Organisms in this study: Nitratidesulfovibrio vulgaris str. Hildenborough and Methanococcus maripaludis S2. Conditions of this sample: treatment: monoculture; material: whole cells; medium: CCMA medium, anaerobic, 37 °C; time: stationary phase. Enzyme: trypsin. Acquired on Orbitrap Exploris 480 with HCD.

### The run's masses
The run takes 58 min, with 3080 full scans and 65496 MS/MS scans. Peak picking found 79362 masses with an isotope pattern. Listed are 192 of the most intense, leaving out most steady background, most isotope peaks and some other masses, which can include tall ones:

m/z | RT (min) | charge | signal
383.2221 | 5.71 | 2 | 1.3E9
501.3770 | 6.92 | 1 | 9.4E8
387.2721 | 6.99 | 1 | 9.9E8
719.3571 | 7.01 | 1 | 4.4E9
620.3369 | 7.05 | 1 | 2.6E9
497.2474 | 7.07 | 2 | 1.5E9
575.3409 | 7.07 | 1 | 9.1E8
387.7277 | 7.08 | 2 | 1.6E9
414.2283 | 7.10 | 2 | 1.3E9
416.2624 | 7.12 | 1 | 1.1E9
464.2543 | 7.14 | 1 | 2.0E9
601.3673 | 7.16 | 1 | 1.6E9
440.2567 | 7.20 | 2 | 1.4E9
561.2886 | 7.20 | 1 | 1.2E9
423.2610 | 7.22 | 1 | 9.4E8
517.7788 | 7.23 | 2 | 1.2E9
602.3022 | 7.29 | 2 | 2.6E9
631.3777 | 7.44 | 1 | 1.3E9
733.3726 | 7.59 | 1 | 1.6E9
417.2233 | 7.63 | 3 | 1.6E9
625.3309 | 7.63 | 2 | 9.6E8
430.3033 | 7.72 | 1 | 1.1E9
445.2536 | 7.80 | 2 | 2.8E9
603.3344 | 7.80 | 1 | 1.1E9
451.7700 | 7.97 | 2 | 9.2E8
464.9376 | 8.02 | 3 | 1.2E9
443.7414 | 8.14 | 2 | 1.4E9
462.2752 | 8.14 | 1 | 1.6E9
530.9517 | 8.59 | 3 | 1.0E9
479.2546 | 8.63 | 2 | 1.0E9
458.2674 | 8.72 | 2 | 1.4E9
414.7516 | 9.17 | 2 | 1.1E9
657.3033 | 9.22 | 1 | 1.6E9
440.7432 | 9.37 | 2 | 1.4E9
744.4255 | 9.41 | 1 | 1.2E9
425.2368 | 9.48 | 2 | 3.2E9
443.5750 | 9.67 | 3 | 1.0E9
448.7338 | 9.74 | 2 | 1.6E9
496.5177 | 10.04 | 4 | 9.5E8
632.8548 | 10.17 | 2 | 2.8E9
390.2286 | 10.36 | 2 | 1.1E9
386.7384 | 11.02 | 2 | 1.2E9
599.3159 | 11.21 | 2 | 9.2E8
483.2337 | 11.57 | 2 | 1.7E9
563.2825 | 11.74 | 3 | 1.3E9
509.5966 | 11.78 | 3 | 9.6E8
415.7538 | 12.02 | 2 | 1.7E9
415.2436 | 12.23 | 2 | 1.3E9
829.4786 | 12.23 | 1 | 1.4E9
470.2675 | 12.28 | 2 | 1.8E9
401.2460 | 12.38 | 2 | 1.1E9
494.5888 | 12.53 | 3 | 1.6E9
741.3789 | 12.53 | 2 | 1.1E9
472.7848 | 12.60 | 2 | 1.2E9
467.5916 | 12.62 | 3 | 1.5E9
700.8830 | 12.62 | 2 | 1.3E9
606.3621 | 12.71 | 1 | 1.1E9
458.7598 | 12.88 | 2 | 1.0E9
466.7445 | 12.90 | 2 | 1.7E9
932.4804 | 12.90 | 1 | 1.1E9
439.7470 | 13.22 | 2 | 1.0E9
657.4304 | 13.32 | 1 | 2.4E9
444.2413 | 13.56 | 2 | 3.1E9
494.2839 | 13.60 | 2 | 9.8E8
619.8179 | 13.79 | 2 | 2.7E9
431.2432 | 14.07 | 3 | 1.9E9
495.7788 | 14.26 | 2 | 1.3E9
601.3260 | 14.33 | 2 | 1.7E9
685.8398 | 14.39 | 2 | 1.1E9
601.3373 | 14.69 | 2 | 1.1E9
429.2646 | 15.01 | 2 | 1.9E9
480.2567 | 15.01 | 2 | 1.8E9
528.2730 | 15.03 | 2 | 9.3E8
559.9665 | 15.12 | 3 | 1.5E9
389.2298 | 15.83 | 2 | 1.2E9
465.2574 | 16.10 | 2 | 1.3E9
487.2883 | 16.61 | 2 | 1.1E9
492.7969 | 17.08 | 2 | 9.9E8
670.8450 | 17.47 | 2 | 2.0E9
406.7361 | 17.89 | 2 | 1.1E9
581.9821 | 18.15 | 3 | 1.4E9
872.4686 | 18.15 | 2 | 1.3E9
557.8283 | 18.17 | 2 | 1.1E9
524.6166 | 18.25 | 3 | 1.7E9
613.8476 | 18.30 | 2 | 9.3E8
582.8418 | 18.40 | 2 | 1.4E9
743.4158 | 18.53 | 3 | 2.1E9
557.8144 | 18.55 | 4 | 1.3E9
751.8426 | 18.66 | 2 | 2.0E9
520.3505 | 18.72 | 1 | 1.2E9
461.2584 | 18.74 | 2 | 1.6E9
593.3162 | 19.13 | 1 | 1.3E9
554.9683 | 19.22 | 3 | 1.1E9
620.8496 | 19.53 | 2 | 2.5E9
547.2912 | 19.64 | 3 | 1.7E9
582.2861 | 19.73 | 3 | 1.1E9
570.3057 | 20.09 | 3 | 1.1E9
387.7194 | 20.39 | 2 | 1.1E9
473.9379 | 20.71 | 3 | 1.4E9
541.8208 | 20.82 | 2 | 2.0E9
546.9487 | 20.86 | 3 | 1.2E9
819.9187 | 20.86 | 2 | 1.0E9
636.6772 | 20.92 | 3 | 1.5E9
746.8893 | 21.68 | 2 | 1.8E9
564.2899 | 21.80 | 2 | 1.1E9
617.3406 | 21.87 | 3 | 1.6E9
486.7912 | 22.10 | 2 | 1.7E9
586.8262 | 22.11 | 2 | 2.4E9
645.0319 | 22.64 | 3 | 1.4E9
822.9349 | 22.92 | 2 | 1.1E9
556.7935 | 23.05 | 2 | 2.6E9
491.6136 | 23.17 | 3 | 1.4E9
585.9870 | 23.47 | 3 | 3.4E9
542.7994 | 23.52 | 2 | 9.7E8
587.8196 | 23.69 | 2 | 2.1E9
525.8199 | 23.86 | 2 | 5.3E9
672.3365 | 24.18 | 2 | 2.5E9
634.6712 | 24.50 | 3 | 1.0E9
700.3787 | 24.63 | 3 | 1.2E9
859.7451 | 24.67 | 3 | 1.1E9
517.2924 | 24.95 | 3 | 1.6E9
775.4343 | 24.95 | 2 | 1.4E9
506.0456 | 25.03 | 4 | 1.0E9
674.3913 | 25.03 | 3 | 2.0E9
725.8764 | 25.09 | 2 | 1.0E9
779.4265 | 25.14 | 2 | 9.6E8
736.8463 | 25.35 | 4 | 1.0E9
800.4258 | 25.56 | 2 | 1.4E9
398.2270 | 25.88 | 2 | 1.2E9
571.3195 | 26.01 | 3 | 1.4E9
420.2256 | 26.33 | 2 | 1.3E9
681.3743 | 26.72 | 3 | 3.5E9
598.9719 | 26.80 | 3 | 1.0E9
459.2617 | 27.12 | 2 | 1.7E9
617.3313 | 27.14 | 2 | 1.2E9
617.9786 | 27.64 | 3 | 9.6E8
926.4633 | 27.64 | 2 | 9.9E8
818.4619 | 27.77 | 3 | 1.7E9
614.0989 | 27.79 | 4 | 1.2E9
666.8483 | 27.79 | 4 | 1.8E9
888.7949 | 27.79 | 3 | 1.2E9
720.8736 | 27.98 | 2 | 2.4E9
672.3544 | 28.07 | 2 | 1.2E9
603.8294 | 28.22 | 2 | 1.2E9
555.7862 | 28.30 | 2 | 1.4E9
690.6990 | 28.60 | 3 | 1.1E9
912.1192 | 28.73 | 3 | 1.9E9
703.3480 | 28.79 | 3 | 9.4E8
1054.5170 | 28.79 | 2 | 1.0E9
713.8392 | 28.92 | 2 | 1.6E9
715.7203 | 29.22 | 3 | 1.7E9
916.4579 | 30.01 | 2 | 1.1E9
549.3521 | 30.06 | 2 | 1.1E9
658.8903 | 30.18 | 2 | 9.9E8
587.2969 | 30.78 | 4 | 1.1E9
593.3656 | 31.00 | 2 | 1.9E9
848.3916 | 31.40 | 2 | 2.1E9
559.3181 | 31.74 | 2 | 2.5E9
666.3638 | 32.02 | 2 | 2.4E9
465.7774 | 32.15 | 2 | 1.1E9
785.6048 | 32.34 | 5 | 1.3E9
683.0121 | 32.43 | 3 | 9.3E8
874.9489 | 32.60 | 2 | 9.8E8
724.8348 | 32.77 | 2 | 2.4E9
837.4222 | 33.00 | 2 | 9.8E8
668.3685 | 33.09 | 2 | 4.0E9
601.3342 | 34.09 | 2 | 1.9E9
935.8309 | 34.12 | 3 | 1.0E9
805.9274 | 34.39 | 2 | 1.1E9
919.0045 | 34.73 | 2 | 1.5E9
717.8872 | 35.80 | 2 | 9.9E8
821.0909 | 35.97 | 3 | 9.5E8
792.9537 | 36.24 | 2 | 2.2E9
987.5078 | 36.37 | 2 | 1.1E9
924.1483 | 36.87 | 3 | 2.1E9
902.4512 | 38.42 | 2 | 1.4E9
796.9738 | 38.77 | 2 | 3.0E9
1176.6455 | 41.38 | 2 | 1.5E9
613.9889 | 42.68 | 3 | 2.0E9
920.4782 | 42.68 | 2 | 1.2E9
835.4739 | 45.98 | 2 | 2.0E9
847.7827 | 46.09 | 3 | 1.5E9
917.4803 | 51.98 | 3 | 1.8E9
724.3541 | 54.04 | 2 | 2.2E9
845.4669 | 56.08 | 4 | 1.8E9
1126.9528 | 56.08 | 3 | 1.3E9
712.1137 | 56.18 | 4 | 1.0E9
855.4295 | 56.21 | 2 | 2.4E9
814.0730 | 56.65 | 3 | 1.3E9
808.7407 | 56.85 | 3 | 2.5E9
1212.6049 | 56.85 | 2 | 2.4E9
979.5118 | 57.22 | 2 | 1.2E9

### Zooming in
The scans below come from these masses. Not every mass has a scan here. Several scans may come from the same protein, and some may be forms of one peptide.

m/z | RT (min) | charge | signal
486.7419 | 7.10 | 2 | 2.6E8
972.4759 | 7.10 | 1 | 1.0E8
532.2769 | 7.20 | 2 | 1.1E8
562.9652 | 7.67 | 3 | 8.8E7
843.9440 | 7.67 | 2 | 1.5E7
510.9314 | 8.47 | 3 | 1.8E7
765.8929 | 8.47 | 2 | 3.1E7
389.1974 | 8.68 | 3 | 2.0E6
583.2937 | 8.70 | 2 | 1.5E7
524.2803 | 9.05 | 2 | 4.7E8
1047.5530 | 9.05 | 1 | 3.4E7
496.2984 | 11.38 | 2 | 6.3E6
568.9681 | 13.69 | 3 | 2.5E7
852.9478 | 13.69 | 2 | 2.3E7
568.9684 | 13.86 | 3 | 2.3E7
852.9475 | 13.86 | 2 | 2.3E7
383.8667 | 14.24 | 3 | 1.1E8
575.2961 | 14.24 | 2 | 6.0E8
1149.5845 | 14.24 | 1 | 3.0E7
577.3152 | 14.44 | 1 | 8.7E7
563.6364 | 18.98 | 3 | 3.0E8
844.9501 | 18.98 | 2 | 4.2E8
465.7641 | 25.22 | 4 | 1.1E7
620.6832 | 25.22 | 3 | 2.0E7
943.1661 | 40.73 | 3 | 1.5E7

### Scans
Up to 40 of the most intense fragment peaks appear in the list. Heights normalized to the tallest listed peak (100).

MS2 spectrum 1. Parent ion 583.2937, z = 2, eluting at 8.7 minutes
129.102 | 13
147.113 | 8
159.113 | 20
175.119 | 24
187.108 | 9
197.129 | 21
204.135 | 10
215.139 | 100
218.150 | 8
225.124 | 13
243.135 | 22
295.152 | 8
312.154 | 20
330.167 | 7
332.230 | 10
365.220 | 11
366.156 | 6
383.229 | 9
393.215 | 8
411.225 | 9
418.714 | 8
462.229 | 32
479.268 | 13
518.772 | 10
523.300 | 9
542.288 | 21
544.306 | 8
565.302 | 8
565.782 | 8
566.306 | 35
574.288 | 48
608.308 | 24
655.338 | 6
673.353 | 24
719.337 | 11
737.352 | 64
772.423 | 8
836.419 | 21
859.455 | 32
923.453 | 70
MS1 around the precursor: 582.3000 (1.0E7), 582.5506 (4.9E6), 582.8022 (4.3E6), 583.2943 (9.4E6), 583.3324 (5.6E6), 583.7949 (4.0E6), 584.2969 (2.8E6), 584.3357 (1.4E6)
Top candidate: ELSVEEM[+15.9949]KGK
Chance of being right: 99%
Competing matches: none found
Source protein: Large ribosomal subunit protein uL29 (rpl29, Q6LXE6)
Peak annotations:
- 129.102: y1-18
- 147.113: y1
- 187.108: y2-17
- 204.135: y2
- 215.139: a2
- 225.124: b2-18
- 243.135: b2
- 312.154: b3-18
- 330.167: b3
- 332.230: y3
- 411.225: b4-18
- 418.714: y7(2+)
- 462.229: y8(2+)
- 479.268: y4
- 518.772: y9(2+)
- 544.306: y5-64
- 574.288: precursor-18(2+)
- 608.308: y5
- 673.353: y6-64
- 719.337: y6-18
- 737.352: y6
- 772.423: y7-64
- 836.419: y7
- 859.455: y8-64
- 923.453: y8

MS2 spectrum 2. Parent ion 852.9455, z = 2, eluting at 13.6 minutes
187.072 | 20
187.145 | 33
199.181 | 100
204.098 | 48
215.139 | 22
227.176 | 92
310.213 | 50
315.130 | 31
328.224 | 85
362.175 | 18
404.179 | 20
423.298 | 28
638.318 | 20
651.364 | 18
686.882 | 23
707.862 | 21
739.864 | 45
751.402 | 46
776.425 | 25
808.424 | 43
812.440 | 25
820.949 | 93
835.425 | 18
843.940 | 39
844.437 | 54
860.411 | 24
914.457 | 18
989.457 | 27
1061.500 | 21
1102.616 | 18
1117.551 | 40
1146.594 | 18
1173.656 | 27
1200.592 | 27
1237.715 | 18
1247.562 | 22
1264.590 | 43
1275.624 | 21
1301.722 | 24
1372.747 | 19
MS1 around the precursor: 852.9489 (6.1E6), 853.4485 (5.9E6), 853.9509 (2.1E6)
Top candidate: ILTIM[+15.9949]KEKEAQAENA
Chance of being right: 99%
Competing matches: none found
Source protein: Large ribosomal subunit protein uL29 (rpl29, Q6LXE6)
Peak annotations:
- 187.072: y2-17
- 187.145: int(LT-28)
- 199.181: a2
- 204.098: y2
- 215.139: int(LT)
- 227.176: b2
- 310.213: b3-18
- 315.130: y3-18
- 328.224: b3
- 362.175: int(TIM[+15.9949])
- 404.179: y4
- 423.298: b4-18
- 651.364: b11(2+)
- 686.882: b12(2+)
- 707.862: y13-64(2+)
- 739.864: y13(2+)
- 751.402: b13(2+)
- 808.424: b14(2+)
- 820.949: precursor-64(2+)
- 843.940: precursor-18(2+)
- 844.437: precursor-17(2+)
- 860.411: y8
- 989.457: y9
- 1102.616: b9
- 1117.551: y10
- 1173.656: b10
- 1200.592: y11-64
- 1237.715: b11-64
- 1247.562: y11-17
- 1264.590: y11
- 1301.722: b11
- 1372.747: b12

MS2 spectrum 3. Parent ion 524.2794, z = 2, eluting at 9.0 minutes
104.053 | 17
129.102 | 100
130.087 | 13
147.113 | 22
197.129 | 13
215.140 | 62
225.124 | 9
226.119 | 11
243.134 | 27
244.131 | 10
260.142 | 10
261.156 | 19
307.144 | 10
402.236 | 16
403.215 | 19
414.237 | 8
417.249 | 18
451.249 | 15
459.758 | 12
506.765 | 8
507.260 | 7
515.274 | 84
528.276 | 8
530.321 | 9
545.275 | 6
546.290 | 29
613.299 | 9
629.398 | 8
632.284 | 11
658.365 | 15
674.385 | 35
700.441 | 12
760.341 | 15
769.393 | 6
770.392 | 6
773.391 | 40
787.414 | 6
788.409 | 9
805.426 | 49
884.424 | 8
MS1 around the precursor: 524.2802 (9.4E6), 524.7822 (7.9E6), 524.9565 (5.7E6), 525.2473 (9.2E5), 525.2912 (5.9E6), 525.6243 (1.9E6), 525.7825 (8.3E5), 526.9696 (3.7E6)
Top candidate: ELMKEGVNK
Chance of being right: 99%
Competing matches: none found
Source protein: Large ribosomal subunit protein uL29 (rpl29, Q6LXE6)
Peak annotations:
- 104.053: imm(M)
- 129.102: y1-18
- 130.087: y1-17
- 147.113: y1
- 215.140: a2
- 225.124: b2-18
- 243.134: b2
- 244.131: y2-17
- 260.142: int(MK)
- 261.156: y2
- 403.215: y7(2+)
- 414.237: int(KEGV)
- 417.249: y4
- 451.249: y8-17(2+)
- 459.758: y8(2+)
- 515.274: precursor-18(2+)
- 528.276: y5-18
- 546.290: y5
- 613.299: b5-18
- 674.385: y6
- 769.393: b7-18
- 805.426: y7
- 884.424: b8-17
Likely interfering peptide: RM[+15.9949]AEGAQLAVKPSAK (3+), giving y4 402.236, y6 629.398, b6 632.284, y7 700.441, b7 760.341

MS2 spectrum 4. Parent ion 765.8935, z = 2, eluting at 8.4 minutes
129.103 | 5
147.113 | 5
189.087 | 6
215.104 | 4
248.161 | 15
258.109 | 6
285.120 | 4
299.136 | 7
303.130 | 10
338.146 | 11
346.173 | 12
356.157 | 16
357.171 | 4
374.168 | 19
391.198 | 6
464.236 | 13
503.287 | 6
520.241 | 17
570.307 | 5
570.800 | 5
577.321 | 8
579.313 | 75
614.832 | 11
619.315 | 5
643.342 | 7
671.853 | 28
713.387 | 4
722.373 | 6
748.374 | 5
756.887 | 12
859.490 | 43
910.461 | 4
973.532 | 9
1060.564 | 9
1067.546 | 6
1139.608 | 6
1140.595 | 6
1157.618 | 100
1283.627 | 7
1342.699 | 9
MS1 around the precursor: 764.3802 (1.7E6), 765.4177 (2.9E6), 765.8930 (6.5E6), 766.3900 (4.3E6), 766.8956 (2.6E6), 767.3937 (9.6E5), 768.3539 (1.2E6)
Top candidate: STGGAPSNPGKISETK
Chance of being right: 99%
Competing matches: none found
Source protein: Large ribosomal subunit protein uL29 (rpl29, Q6LXE6)
Peak annotations:
- 129.103: y1-18
- 147.113: y1
- 189.087: b2
- 248.161: y2
- 285.120: b4-18
- 299.136: int(PSN)
- 303.130: b4
- 346.173: a5
- 356.157: b5-18
- 374.168: b5
- 464.236: y4
- 570.307: y11-18(2+)
- 570.800: y11-17(2+)
- 577.321: y5
- 579.313: y11(2+)
- 614.832: y12(2+)
- 643.342: y13(2+)
- 671.853: y14(2+)
- 722.373: y15(2+)
- 756.887: precursor-18(2+)
- 859.490: y8
- 973.532: y9
- 1060.564: y10
- 1067.546: b12
- 1139.608: y11-18
- 1140.595: y11-17
- 1157.618: y11
- 1283.627: b14
- 1342.699: y14

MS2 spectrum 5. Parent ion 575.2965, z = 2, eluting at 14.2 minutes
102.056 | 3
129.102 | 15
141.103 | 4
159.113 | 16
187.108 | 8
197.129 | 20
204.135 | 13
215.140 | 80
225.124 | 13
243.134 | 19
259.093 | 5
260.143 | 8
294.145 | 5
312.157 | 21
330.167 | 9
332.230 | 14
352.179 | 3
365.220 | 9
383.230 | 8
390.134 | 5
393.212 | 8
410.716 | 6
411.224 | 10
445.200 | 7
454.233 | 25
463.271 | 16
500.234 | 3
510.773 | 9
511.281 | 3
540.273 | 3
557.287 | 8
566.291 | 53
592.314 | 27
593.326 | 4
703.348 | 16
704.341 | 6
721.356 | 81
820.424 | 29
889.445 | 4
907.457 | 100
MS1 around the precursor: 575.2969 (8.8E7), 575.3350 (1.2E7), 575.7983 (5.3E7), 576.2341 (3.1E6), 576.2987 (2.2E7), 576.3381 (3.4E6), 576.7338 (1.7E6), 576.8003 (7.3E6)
Compared with scan 1, the neutral mass is about 15.99 Da lighter. Shared peaks include scan 1's b2, b3, y2 and y3. Moved by the same mass, divided by the ion's charge: that scan's y4 to 463.271, y5 to 592.314, y6 to 721.356, y7 to 820.424, y7(2+) to 410.716.
Top candidate: ELSVEEMKGK
Chance of being right: 99%
Competing matches: none found
Source protein: Large ribosomal subunit protein uL29 (rpl29, Q6LXE6)
Peak annotations:
- 102.056: a1
- 129.102: y1-18
- 187.108: y2-17
- 204.135: y2
- 215.140: a2
- 225.124: b2-18
- 243.134: b2
- 259.093: int(EE)
- 260.143: int(MK)
- 312.157: b3-18
- 330.167: b3
- 332.230: y3
- 352.179: y6-18(2+)
- 390.134: int(EEM)
- 410.716: y7(2+)
- 411.224: b4-18
- 454.233: y8(2+)
- 463.271: y4
- 510.773: y9(2+)
- 540.273: b5-18
- 566.291: precursor-18(2+)
- 592.314: y5
- 703.348: y6-18
- 721.356: y6
- 820.424: y7
- 889.445: y8-18
- 907.457: y8

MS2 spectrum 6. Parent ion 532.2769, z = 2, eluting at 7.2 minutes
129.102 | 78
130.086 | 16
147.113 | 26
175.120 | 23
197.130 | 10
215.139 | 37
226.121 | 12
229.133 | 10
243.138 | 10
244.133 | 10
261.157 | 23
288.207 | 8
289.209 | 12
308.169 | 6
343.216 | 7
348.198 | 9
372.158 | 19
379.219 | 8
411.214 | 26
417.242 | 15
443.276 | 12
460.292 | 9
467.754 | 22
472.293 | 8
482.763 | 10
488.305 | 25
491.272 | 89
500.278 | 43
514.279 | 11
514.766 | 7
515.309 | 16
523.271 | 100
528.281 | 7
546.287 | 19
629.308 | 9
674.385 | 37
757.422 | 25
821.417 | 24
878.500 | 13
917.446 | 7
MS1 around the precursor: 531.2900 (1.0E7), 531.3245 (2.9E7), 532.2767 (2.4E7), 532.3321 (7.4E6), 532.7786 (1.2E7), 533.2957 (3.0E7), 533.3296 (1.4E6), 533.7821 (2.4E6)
Relative to scan 3, this peptide measures about 15.99 Da heavier. The peaks in common include that scan's b2, y1, y2, y4, y5 and y6. Shifted by that mass, divided by the ion's charge: that scan's y7 to 821.417, y7(2+) to 411.214, y8(2+) to 467.754.
Top candidate: ELM[+15.9949]KEGVNK
Chance of being right: 99%
Competing matches: none found
Source protein: Large ribosomal subunit protein uL29 (rpl29, Q6LXE6)
Peak annotations:
- 129.102: y1-18
- 130.086: y1-17
- 147.113: y1
- 215.139: a2
- 243.138: b2
- 244.133: y2-17
- 261.157: y2
- 372.158: b3-18
- 411.214: y7(2+)
- 417.242: y4
- 467.754: y8(2+)
- 500.278: precursor-64(2+)
- 523.271: precursor-18(2+)
- 528.281: y5-18
- 546.287: y5
- 629.308: b5-18
- 674.385: y6
- 757.422: y7-64
- 821.417: y7
- 917.446: b8

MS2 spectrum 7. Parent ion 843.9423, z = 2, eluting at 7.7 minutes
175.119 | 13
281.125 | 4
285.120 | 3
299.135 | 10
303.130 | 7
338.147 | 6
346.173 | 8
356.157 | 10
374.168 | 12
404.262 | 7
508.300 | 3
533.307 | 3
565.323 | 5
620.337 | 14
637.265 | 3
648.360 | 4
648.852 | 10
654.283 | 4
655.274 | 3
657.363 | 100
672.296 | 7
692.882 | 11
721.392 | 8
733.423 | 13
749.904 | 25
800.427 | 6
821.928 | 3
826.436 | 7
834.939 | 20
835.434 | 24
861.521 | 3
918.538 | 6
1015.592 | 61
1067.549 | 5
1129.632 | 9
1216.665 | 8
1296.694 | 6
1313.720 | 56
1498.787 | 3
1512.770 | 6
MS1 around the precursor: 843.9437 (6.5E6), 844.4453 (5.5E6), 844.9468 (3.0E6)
Against scan 4, this peptide measures about 156.10 Da heavier. The peaks in common include scan 4's b4, b5 and b12. Shifted by that mass: scan 4's y2 to 404.262 (y3 here), y4 to 620.337 (y5 here), y5 to 733.423 (y6 here), y8 to 1015.592 (y9 here), y9 to 1129.632 (y10 here).
Top candidate: STGGAPSNPGKISETKR
Chance of being right: 99%
Competing matches: none found
Source protein: Large ribosomal subunit protein uL29 (rpl29, Q6LXE6)
Peak annotations:
- 175.119: y1
- 281.125: int(PSN-18)
- 285.120: b4-18
- 299.135: int(PSN)
- 303.130: b4
- 346.173: a5
- 356.157: b5-18
- 374.168: b5
- 404.262: y3
- 508.300: y9(2+)
- 533.307: y4
- 565.323: y10(2+)
- 620.337: y5
- 648.360: y12-18(2+)
- 648.852: y12-17(2+)
- 654.283: b8-18
- 655.274: b8-17
- 657.363: y12(2+)
- 672.296: b8
- 692.882: y13(2+)
- 721.392: y14(2+)
- 733.423: y6
- 749.904: y15(2+)
- 800.427: y16(2+)
- 834.939: precursor-18(2+)
- 835.434: precursor-17(2+)
- 861.521: y7
- 918.538: y8
- 1015.592: y9
- 1067.549: b12
- 1129.632: y10
- 1216.665: y11
- 1296.694: y12-17
- 1313.720: y12
- 1498.787: y15
- 1512.770: b16

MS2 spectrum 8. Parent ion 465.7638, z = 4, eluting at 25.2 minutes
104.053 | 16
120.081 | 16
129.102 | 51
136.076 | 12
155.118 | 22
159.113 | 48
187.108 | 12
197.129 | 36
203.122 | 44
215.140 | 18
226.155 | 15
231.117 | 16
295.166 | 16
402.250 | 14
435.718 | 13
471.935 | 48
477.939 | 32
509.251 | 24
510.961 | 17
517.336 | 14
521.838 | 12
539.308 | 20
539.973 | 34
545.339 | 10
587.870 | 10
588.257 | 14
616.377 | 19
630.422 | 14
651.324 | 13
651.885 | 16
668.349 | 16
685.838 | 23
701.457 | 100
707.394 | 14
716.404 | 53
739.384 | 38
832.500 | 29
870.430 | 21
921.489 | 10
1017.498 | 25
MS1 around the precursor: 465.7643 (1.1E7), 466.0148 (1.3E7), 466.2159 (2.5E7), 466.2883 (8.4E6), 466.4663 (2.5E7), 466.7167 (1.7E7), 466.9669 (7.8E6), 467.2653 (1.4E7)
Top candidate: ELSVEEMKGKIAELKR
Chance of being right: 90%
Competing matches: none found
Source protein: Large ribosomal subunit protein uL29 (rpl29, Q6LXE6)
Peak annotations:
- 104.053: imm(M)
- 215.140: a2
- 477.939: y12(3+)
- 510.961: y13(3+)
- 521.838: y9(2+)
- 539.973: y14(3+)
- 545.339: y4
- 616.377: y5
- 651.885: y11(2+)
- 707.394: y12-18(2+)
- 716.404: y12(2+)
Likely interfering peptide: VMAIITGVK (2+), giving b2 231.117, y5 517.336, y6 630.422, y7 701.457, y8 832.500

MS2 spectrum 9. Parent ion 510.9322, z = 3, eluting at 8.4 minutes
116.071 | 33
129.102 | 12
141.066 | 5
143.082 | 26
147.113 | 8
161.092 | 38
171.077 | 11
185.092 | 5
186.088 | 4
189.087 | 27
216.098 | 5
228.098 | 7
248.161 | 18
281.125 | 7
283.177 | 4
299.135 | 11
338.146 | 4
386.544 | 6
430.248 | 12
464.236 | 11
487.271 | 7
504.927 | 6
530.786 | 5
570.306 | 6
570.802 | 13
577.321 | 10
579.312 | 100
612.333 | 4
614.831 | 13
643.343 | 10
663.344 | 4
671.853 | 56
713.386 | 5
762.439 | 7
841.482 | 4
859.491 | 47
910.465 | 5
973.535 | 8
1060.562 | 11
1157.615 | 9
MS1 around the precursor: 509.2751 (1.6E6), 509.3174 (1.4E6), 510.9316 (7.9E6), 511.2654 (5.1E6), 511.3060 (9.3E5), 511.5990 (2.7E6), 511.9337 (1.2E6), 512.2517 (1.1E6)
The same neutral mass as scan 4, in a different charge state and at about the same time. Shared peaks include that scan's y8, y9, y10, y11, y11(2+), y12(2+), y13(2+) and y14(2+).
Top candidate: STGGAPSNPGKISETK
Chance of being right: 99%
Competing matches: none found
Source protein: Large ribosomal subunit protein uL29 (rpl29, Q6LXE6)
Peak annotations:
- 116.071: y2-17(2+)
- 129.102: y1-18
- 147.113: y1
- 161.092: a2
- 171.077: b2-18
- 185.092: int(PS)
- 186.088: int(GGA)
- 189.087: b2
- 216.098: int(TGG)
- 228.098: b3-18
- 248.161: y2
- 281.125: int(PSN-18)
- 283.177: int(PGK)
- 299.135: int(PSN)
- 430.248: y8(2+)
- 464.236: y4
- 487.271: y9(2+)
- 504.927: precursor-18(3+)
- 530.786: y10(2+)
- 570.306: y11-18(2+)
- 570.802: y11-17(2+)
- 577.321: y5
- 579.312: y11(2+)
- 612.333: int(PGKISE)
- 614.831: y12(2+)
- 643.343: y13(2+)
- 663.344: y14-17(2+)
- 671.853: y14(2+)
- 762.439: y7
- 841.482: y8-18
- 859.491: y8
- 973.535: y9
- 1060.562: y10
- 1157.615: y11

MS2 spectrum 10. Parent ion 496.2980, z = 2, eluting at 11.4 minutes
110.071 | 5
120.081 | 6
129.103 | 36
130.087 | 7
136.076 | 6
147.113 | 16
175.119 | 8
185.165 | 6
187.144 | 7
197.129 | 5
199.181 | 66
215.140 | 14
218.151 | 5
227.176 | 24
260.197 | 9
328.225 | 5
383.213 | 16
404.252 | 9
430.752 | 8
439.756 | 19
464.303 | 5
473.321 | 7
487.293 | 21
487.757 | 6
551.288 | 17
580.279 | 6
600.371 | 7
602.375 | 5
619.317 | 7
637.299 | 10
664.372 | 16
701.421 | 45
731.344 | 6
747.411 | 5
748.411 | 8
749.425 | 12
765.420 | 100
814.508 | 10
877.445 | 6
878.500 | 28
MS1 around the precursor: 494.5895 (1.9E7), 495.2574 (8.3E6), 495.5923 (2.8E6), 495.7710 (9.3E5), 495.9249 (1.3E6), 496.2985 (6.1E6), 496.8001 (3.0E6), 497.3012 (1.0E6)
Relative to scan 2, this peptide measures about 713.30 Da lighter. Recurring here: scan 2's b2 and b3. Moved by the same mass, divided by the ion's charge: scan 2's y8 to 147.113 (y1 here), y10 to 404.252 (y3 here), y11 to 551.288 (y4 here), y13(2+) to 383.213 (y6(2+) here).
Top candidate: ILTIM[+15.9949]KEK
Chance of being right: 95%
Competing matches: none found
Source protein: Large ribosomal subunit protein uL29 (rpl29, Q6LXE6)
Peak annotations:
- 129.103: y1-18
- 130.087: y1-17
- 147.113: y1
- 187.144: int(LT-28)
- 197.129: int(LT-18)
- 199.181: a2
- 215.140: int(LT)
- 227.176: b2
- 328.225: b3
- 383.213: y6(2+)
- 404.252: y3
- 430.752: y7-18(2+)
- 439.756: y7(2+)
- 487.293: precursor-18(2+)
- 551.288: y4
- 600.371: y5-64
- 664.372: y5
- 701.421: y6-64
- 747.411: y6-18
- 765.420: y6
- 814.508: y7-64
- 878.500: y7

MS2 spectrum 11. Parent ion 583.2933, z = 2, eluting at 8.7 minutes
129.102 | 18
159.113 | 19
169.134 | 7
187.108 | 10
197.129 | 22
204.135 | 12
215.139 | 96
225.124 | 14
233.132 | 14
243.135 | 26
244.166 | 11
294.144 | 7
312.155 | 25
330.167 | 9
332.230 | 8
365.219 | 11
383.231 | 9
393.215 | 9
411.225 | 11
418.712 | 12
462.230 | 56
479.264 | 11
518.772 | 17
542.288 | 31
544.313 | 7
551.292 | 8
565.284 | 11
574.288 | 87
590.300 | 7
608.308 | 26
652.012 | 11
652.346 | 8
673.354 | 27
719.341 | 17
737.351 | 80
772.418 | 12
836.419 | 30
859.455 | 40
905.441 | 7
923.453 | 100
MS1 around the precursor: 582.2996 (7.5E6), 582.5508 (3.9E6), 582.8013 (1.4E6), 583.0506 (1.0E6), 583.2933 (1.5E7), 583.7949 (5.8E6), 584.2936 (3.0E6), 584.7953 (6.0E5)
Same precursor as scan 1 and at about the same time. Recurring here: scan 1's y4, y5, y6, y7, y7(2+), y8, y8(2+) and y9(2+).
Top candidate: ELSVEEM[+15.9949]KGK
Chance of being right: 99%
Competing matches: none found
Source protein: Large ribosomal subunit protein uL29 (rpl29, Q6LXE6)
Peak annotations:
- 129.102: y1-18
- 187.108: y2-17
- 204.135: y2
- 215.139: a2
- 225.124: b2-18
- 243.135: b2
- 312.155: b3-18
- 330.167: b3
- 332.230: y3
- 411.225: b4-18
- 418.712: y7(2+)
- 462.230: y8(2+)
- 479.264: y4
- 518.772: y9(2+)
- 544.313: y5-64
- 551.292: precursor-64(2+)
- 574.288: precursor-18(2+)
- 590.300: y5-18
- 608.308: y5
- 673.354: y6-64
- 719.341: y6-18
- 737.351: y6
- 772.418: y7-64
- 836.419: y7
- 859.455: y8-64
- 905.441: y8-18
- 923.453: y8

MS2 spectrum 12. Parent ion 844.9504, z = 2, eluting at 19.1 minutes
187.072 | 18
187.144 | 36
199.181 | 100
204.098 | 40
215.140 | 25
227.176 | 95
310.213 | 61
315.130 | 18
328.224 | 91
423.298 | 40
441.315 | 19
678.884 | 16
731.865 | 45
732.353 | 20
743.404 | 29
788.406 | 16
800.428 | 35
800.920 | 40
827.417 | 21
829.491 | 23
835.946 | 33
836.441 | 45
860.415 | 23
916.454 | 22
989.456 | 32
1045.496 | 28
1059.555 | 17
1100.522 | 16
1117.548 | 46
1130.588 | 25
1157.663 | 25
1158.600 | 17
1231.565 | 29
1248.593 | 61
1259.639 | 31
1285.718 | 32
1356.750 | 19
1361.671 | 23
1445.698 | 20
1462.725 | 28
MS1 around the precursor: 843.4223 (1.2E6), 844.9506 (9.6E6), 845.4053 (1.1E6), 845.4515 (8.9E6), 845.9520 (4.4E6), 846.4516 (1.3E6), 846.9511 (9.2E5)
Relative to scan 2, this peptide measures about 15.99 Da lighter. Recurring here: that scan's b2, b3, y2, y8, y9 and y10. Shifted by that mass, divided by the ion's charge: scan 2's b10 to 1157.663, b11 to 1285.718, b12 to 1356.750, b12(2+) to 678.884, b13(2+) to 743.404.
Top candidate: ILTIMKEKEAQAENA
Chance of being right: 99%
Competing matches: none found
Source protein: Large ribosomal subunit protein uL29 (rpl29, Q6LXE6)
Peak annotations:
- 187.072: y2-17
- 187.144: int(LT-28)
- 199.181: a2
- 204.098: y2
- 215.140: int(LT)
- 227.176: b2
- 310.213: b3-18
- 315.130: y3-18
- 328.224: b3
- 423.298: b4-18
- 678.884: b12(2+)
- 731.865: y13(2+)
- 743.404: b13(2+)
- 788.406: y14(2+)
- 800.428: b14(2+)
- 829.491: b7
- 835.946: precursor-18(2+)
- 836.441: precursor-17(2+)
- 860.415: y8
- 989.456: y9
- 1100.522: y10-17
- 1117.548: y10
- 1157.663: b10
- 1231.565: y11-17
- 1248.593: y11
- 1285.718: b11
- 1356.750: b12
- 1361.671: y12
- 1445.698: y13-17
- 1462.725: y13

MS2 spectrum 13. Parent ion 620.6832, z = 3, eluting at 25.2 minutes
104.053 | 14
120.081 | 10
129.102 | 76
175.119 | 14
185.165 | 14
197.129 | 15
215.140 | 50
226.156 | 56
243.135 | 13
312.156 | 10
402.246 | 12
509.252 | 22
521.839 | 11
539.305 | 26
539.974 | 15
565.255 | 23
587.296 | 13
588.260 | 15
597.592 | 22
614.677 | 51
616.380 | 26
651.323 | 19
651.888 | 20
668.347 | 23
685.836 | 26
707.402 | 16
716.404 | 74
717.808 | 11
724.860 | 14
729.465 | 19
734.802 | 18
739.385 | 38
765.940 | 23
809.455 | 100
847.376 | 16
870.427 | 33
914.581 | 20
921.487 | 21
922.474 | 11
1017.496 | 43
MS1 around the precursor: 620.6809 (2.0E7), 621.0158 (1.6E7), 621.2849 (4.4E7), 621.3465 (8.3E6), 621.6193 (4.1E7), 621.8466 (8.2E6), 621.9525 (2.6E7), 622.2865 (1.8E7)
Same neutral mass as scan 8, in a different charge state and at about the same time. The peaks in common include that scan's y5, y9(2+), y11(2+), y12(2+) and y14(3+).
Top candidate: ELSVEEMKGKIAELKR
Chance of being right: 99%
Competing matches: none found
Source protein: Large ribosomal subunit protein uL29 (rpl29, Q6LXE6)
Peak annotations:
- 104.053: imm(M)
- 175.119: y1
- 215.140: a2
- 243.135: b2
- 312.156: b3-18
- 521.839: y9(2+)
- 539.974: y14(3+)
- 614.677: precursor-18(3+)
- 616.380: y5
- 651.888: y11(2+)
- 707.402: y12-18(2+)
- 716.404: y12(2+)
- 729.465: y6
- 765.940: y13(2+)
- 809.455: y14(2+)
- 914.581: y8

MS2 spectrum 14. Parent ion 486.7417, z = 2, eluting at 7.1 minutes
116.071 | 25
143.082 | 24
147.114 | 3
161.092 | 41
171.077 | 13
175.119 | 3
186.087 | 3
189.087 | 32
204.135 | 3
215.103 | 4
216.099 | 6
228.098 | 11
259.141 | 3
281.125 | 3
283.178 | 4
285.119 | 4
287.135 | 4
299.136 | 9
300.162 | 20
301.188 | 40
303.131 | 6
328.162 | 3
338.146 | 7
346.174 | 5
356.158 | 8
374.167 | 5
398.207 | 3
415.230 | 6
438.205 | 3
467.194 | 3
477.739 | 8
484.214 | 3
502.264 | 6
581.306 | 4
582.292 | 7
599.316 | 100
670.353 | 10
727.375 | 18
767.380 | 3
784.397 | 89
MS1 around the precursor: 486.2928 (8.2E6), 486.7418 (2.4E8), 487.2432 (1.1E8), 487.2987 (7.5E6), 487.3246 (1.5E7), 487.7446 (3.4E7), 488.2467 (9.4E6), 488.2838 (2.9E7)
Relative to scan 4, the neutral mass is about 558.30 Da lighter. Shared peaks include scan 4's b2, b4, b5 and y1. Shifted by that mass, divided by the ion's charge: scan 4's y8 to 301.188 (y3 here), y9 to 415.230 (y4 here), y10 to 502.264 (y5 here), y11 to 599.316 (y6 here), y11(2+) to 300.162 (y6(2+) here).
Top candidate: STGGAPSNPGK
Chance of being right: 99%
Competing matches: none found
Source protein: Large ribosomal subunit protein uL29 (rpl29, Q6LXE6)
Peak annotations:
- 147.114: y1
- 161.092: a2
- 171.077: b2-18
- 186.087: int(GGA)
- 189.087: b2
- 204.135: y2
- 216.099: int(TGG)
- 228.098: b3-18
- 281.125: int(PSN-18)
- 283.178: y3-18
- 285.119: b4-18
- 287.135: int(TGGA)
- 299.136: int(PSN)
- 300.162: y6(2+)
- 301.188: y3
- 303.131: b4
- 346.174: a5
- 356.158: b5-18
- 374.167: b5
- 398.207: y4-17
- 415.230: y4
- 477.739: precursor-18(2+)
- 502.264: y5
- 581.306: y6-18
- 582.292: y6-17
- 599.316: y6
- 670.353: y7
- 727.375: y8
- 784.397: y9

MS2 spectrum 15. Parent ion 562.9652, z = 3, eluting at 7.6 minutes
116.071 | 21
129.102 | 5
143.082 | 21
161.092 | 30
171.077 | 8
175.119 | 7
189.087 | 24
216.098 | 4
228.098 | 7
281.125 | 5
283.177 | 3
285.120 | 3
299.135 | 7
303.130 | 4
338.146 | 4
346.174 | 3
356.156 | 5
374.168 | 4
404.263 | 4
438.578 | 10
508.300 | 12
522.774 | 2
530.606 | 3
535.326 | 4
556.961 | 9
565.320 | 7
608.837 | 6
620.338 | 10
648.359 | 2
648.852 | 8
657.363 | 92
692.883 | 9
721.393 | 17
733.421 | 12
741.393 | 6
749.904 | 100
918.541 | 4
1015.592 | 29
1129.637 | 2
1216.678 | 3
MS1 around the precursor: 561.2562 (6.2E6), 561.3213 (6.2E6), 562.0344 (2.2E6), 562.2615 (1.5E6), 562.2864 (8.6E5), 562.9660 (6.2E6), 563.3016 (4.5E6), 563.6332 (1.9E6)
The same neutral mass as scan 7, at another charge and at about the same time. Shared peaks include that scan's y9(2+), y10, y10(2+), y11, y12(2+), y13(2+), y14(2+) and y15(2+).
Top candidate: STGGAPSNPGKISETKR
Chance of being right: 99%
Competing matches: none found
Source protein: Large ribosomal subunit protein uL29 (rpl29, Q6LXE6)
Peak annotations:
- 161.092: a2
- 171.077: b2-18
- 175.119: y1
- 189.087: b2
- 216.098: int(TGG)
- 228.098: b3-18
- 281.125: int(PSN-18)
- 283.177: int(PGK)
- 285.120: b4-18
- 299.135: int(PSN)
- 303.130: b4
- 346.174: a5
- 356.156: b5-18
- 374.168: b5
- 404.263: y3
- 508.300: y9(2+)
- 556.961: precursor-18(3+)
- 565.320: y10(2+)
- 608.837: y11(2+)
- 620.338: y5
- 648.359: y12-18(2+)
- 648.852: y12-17(2+)
- 657.363: y12(2+)
- 692.883: y13(2+)
- 721.393: y14(2+)
- 733.421: y6
- 741.393: y15-17(2+)
- 749.904: y15(2+)
- 918.541: y8
- 1015.592: y9
- 1129.637: y10
- 1216.678: y11

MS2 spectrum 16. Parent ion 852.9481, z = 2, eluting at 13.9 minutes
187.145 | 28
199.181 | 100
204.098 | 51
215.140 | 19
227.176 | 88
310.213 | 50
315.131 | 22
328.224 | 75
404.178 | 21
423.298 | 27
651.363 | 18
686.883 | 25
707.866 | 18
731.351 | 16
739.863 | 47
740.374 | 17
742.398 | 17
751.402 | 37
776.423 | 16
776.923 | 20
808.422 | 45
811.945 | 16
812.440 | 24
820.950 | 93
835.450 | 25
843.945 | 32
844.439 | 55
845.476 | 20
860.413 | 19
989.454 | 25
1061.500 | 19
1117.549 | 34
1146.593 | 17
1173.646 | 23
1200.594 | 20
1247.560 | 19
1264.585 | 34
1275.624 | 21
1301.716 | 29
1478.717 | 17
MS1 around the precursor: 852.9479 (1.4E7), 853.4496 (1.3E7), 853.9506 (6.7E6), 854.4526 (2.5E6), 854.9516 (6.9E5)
Same precursor as scan 2 and at about the same time. The peaks in common include scan 2's b14(2+), y2, y4, y8, y9, y10, y11 and y13(2+).
Top candidate: ILTIM[+15.9949]KEKEAQAENA
Chance of being right: 99%
Competing matches: none found
Source protein: Large ribosomal subunit protein uL29 (rpl29, Q6LXE6)
Peak annotations:
- 187.145: int(LT-28)
- 199.181: a2
- 204.098: y2
- 215.140: int(LT)
- 227.176: b2
- 310.213: b3-18
- 315.131: y3-18
- 328.224: b3
- 404.178: y4
- 423.298: b4-18
- 651.363: b11(2+)
- 686.883: b12(2+)
- 707.866: y13-64(2+)
- 731.351: y13-17(2+)
- 739.863: y13(2+)
- 742.398: b13-18(2+)
- 751.402: b13(2+)
- 808.422: b14(2+)
- 820.950: precursor-64(2+)
- 843.945: precursor-18(2+)
- 844.439: precursor-17(2+)
- 845.476: b7
- 860.413: y8
- 989.454: y9
- 1117.549: y10
- 1173.646: b10
- 1200.594: y11-64
- 1247.560: y11-17
- 1264.585: y11
- 1301.716: b11
- 1478.717: y13

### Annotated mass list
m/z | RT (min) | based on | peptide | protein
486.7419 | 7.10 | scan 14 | STGGAPSNPGK | rpl29
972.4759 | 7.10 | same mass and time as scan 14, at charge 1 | STGGAPSNPGK | rpl29
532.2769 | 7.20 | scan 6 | ELM[+15.9949]KEGVNK | rpl29
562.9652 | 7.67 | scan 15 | STGGAPSNPGKISETKR | rpl29
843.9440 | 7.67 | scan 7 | STGGAPSNPGKISETKR | rpl29
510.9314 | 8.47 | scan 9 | STGGAPSNPGKISETK | rpl29
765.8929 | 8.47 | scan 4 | STGGAPSNPGKISETK | rpl29
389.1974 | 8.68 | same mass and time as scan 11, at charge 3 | ELSVEEM[+15.9949]KGK | rpl29
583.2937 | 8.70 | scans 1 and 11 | ELSVEEM[+15.9949]KGK | rpl29
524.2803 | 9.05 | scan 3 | ELMKEGVNK | rpl29
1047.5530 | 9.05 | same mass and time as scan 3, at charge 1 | ELMKEGVNK | rpl29
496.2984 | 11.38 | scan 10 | ILTIM[+15.9949]KEK | rpl29
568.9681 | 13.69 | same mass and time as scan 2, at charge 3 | ILTIM[+15.9949]KEKEAQAENA | rpl29
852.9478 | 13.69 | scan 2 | ILTIM[+15.9949]KEKEAQAENA | rpl29
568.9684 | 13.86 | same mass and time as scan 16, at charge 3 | ILTIM[+15.9949]KEKEAQAENA | rpl29
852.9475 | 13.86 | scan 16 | ILTIM[+15.9949]KEKEAQAENA | rpl29
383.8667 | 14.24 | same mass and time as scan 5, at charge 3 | ELSVEEMKGK | rpl29
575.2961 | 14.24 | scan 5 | ELSVEEMKGK | rpl29
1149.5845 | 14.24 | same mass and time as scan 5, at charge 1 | ELSVEEMKGK | rpl29
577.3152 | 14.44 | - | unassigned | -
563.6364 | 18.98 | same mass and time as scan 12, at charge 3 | ILTIMKEKEAQAENA | rpl29
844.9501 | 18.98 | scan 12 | ILTIMKEKEAQAENA | rpl29
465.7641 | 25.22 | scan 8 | ELSVEEMKGKIAELKR | rpl29
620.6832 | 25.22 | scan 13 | ELSVEEMKGKIAELKR | rpl29
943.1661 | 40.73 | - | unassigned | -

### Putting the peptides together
- Scans 1, 2, 3, 4, 5, 6, 7, 8, 9, 10, 11, 12, 13, 14, 15 and 16: 8 peptides of Large ribosomal subunit protein uL29 (rpl29, Q6LXE6). These scans cover residues 11-52 and 57-71 of its 71 residues.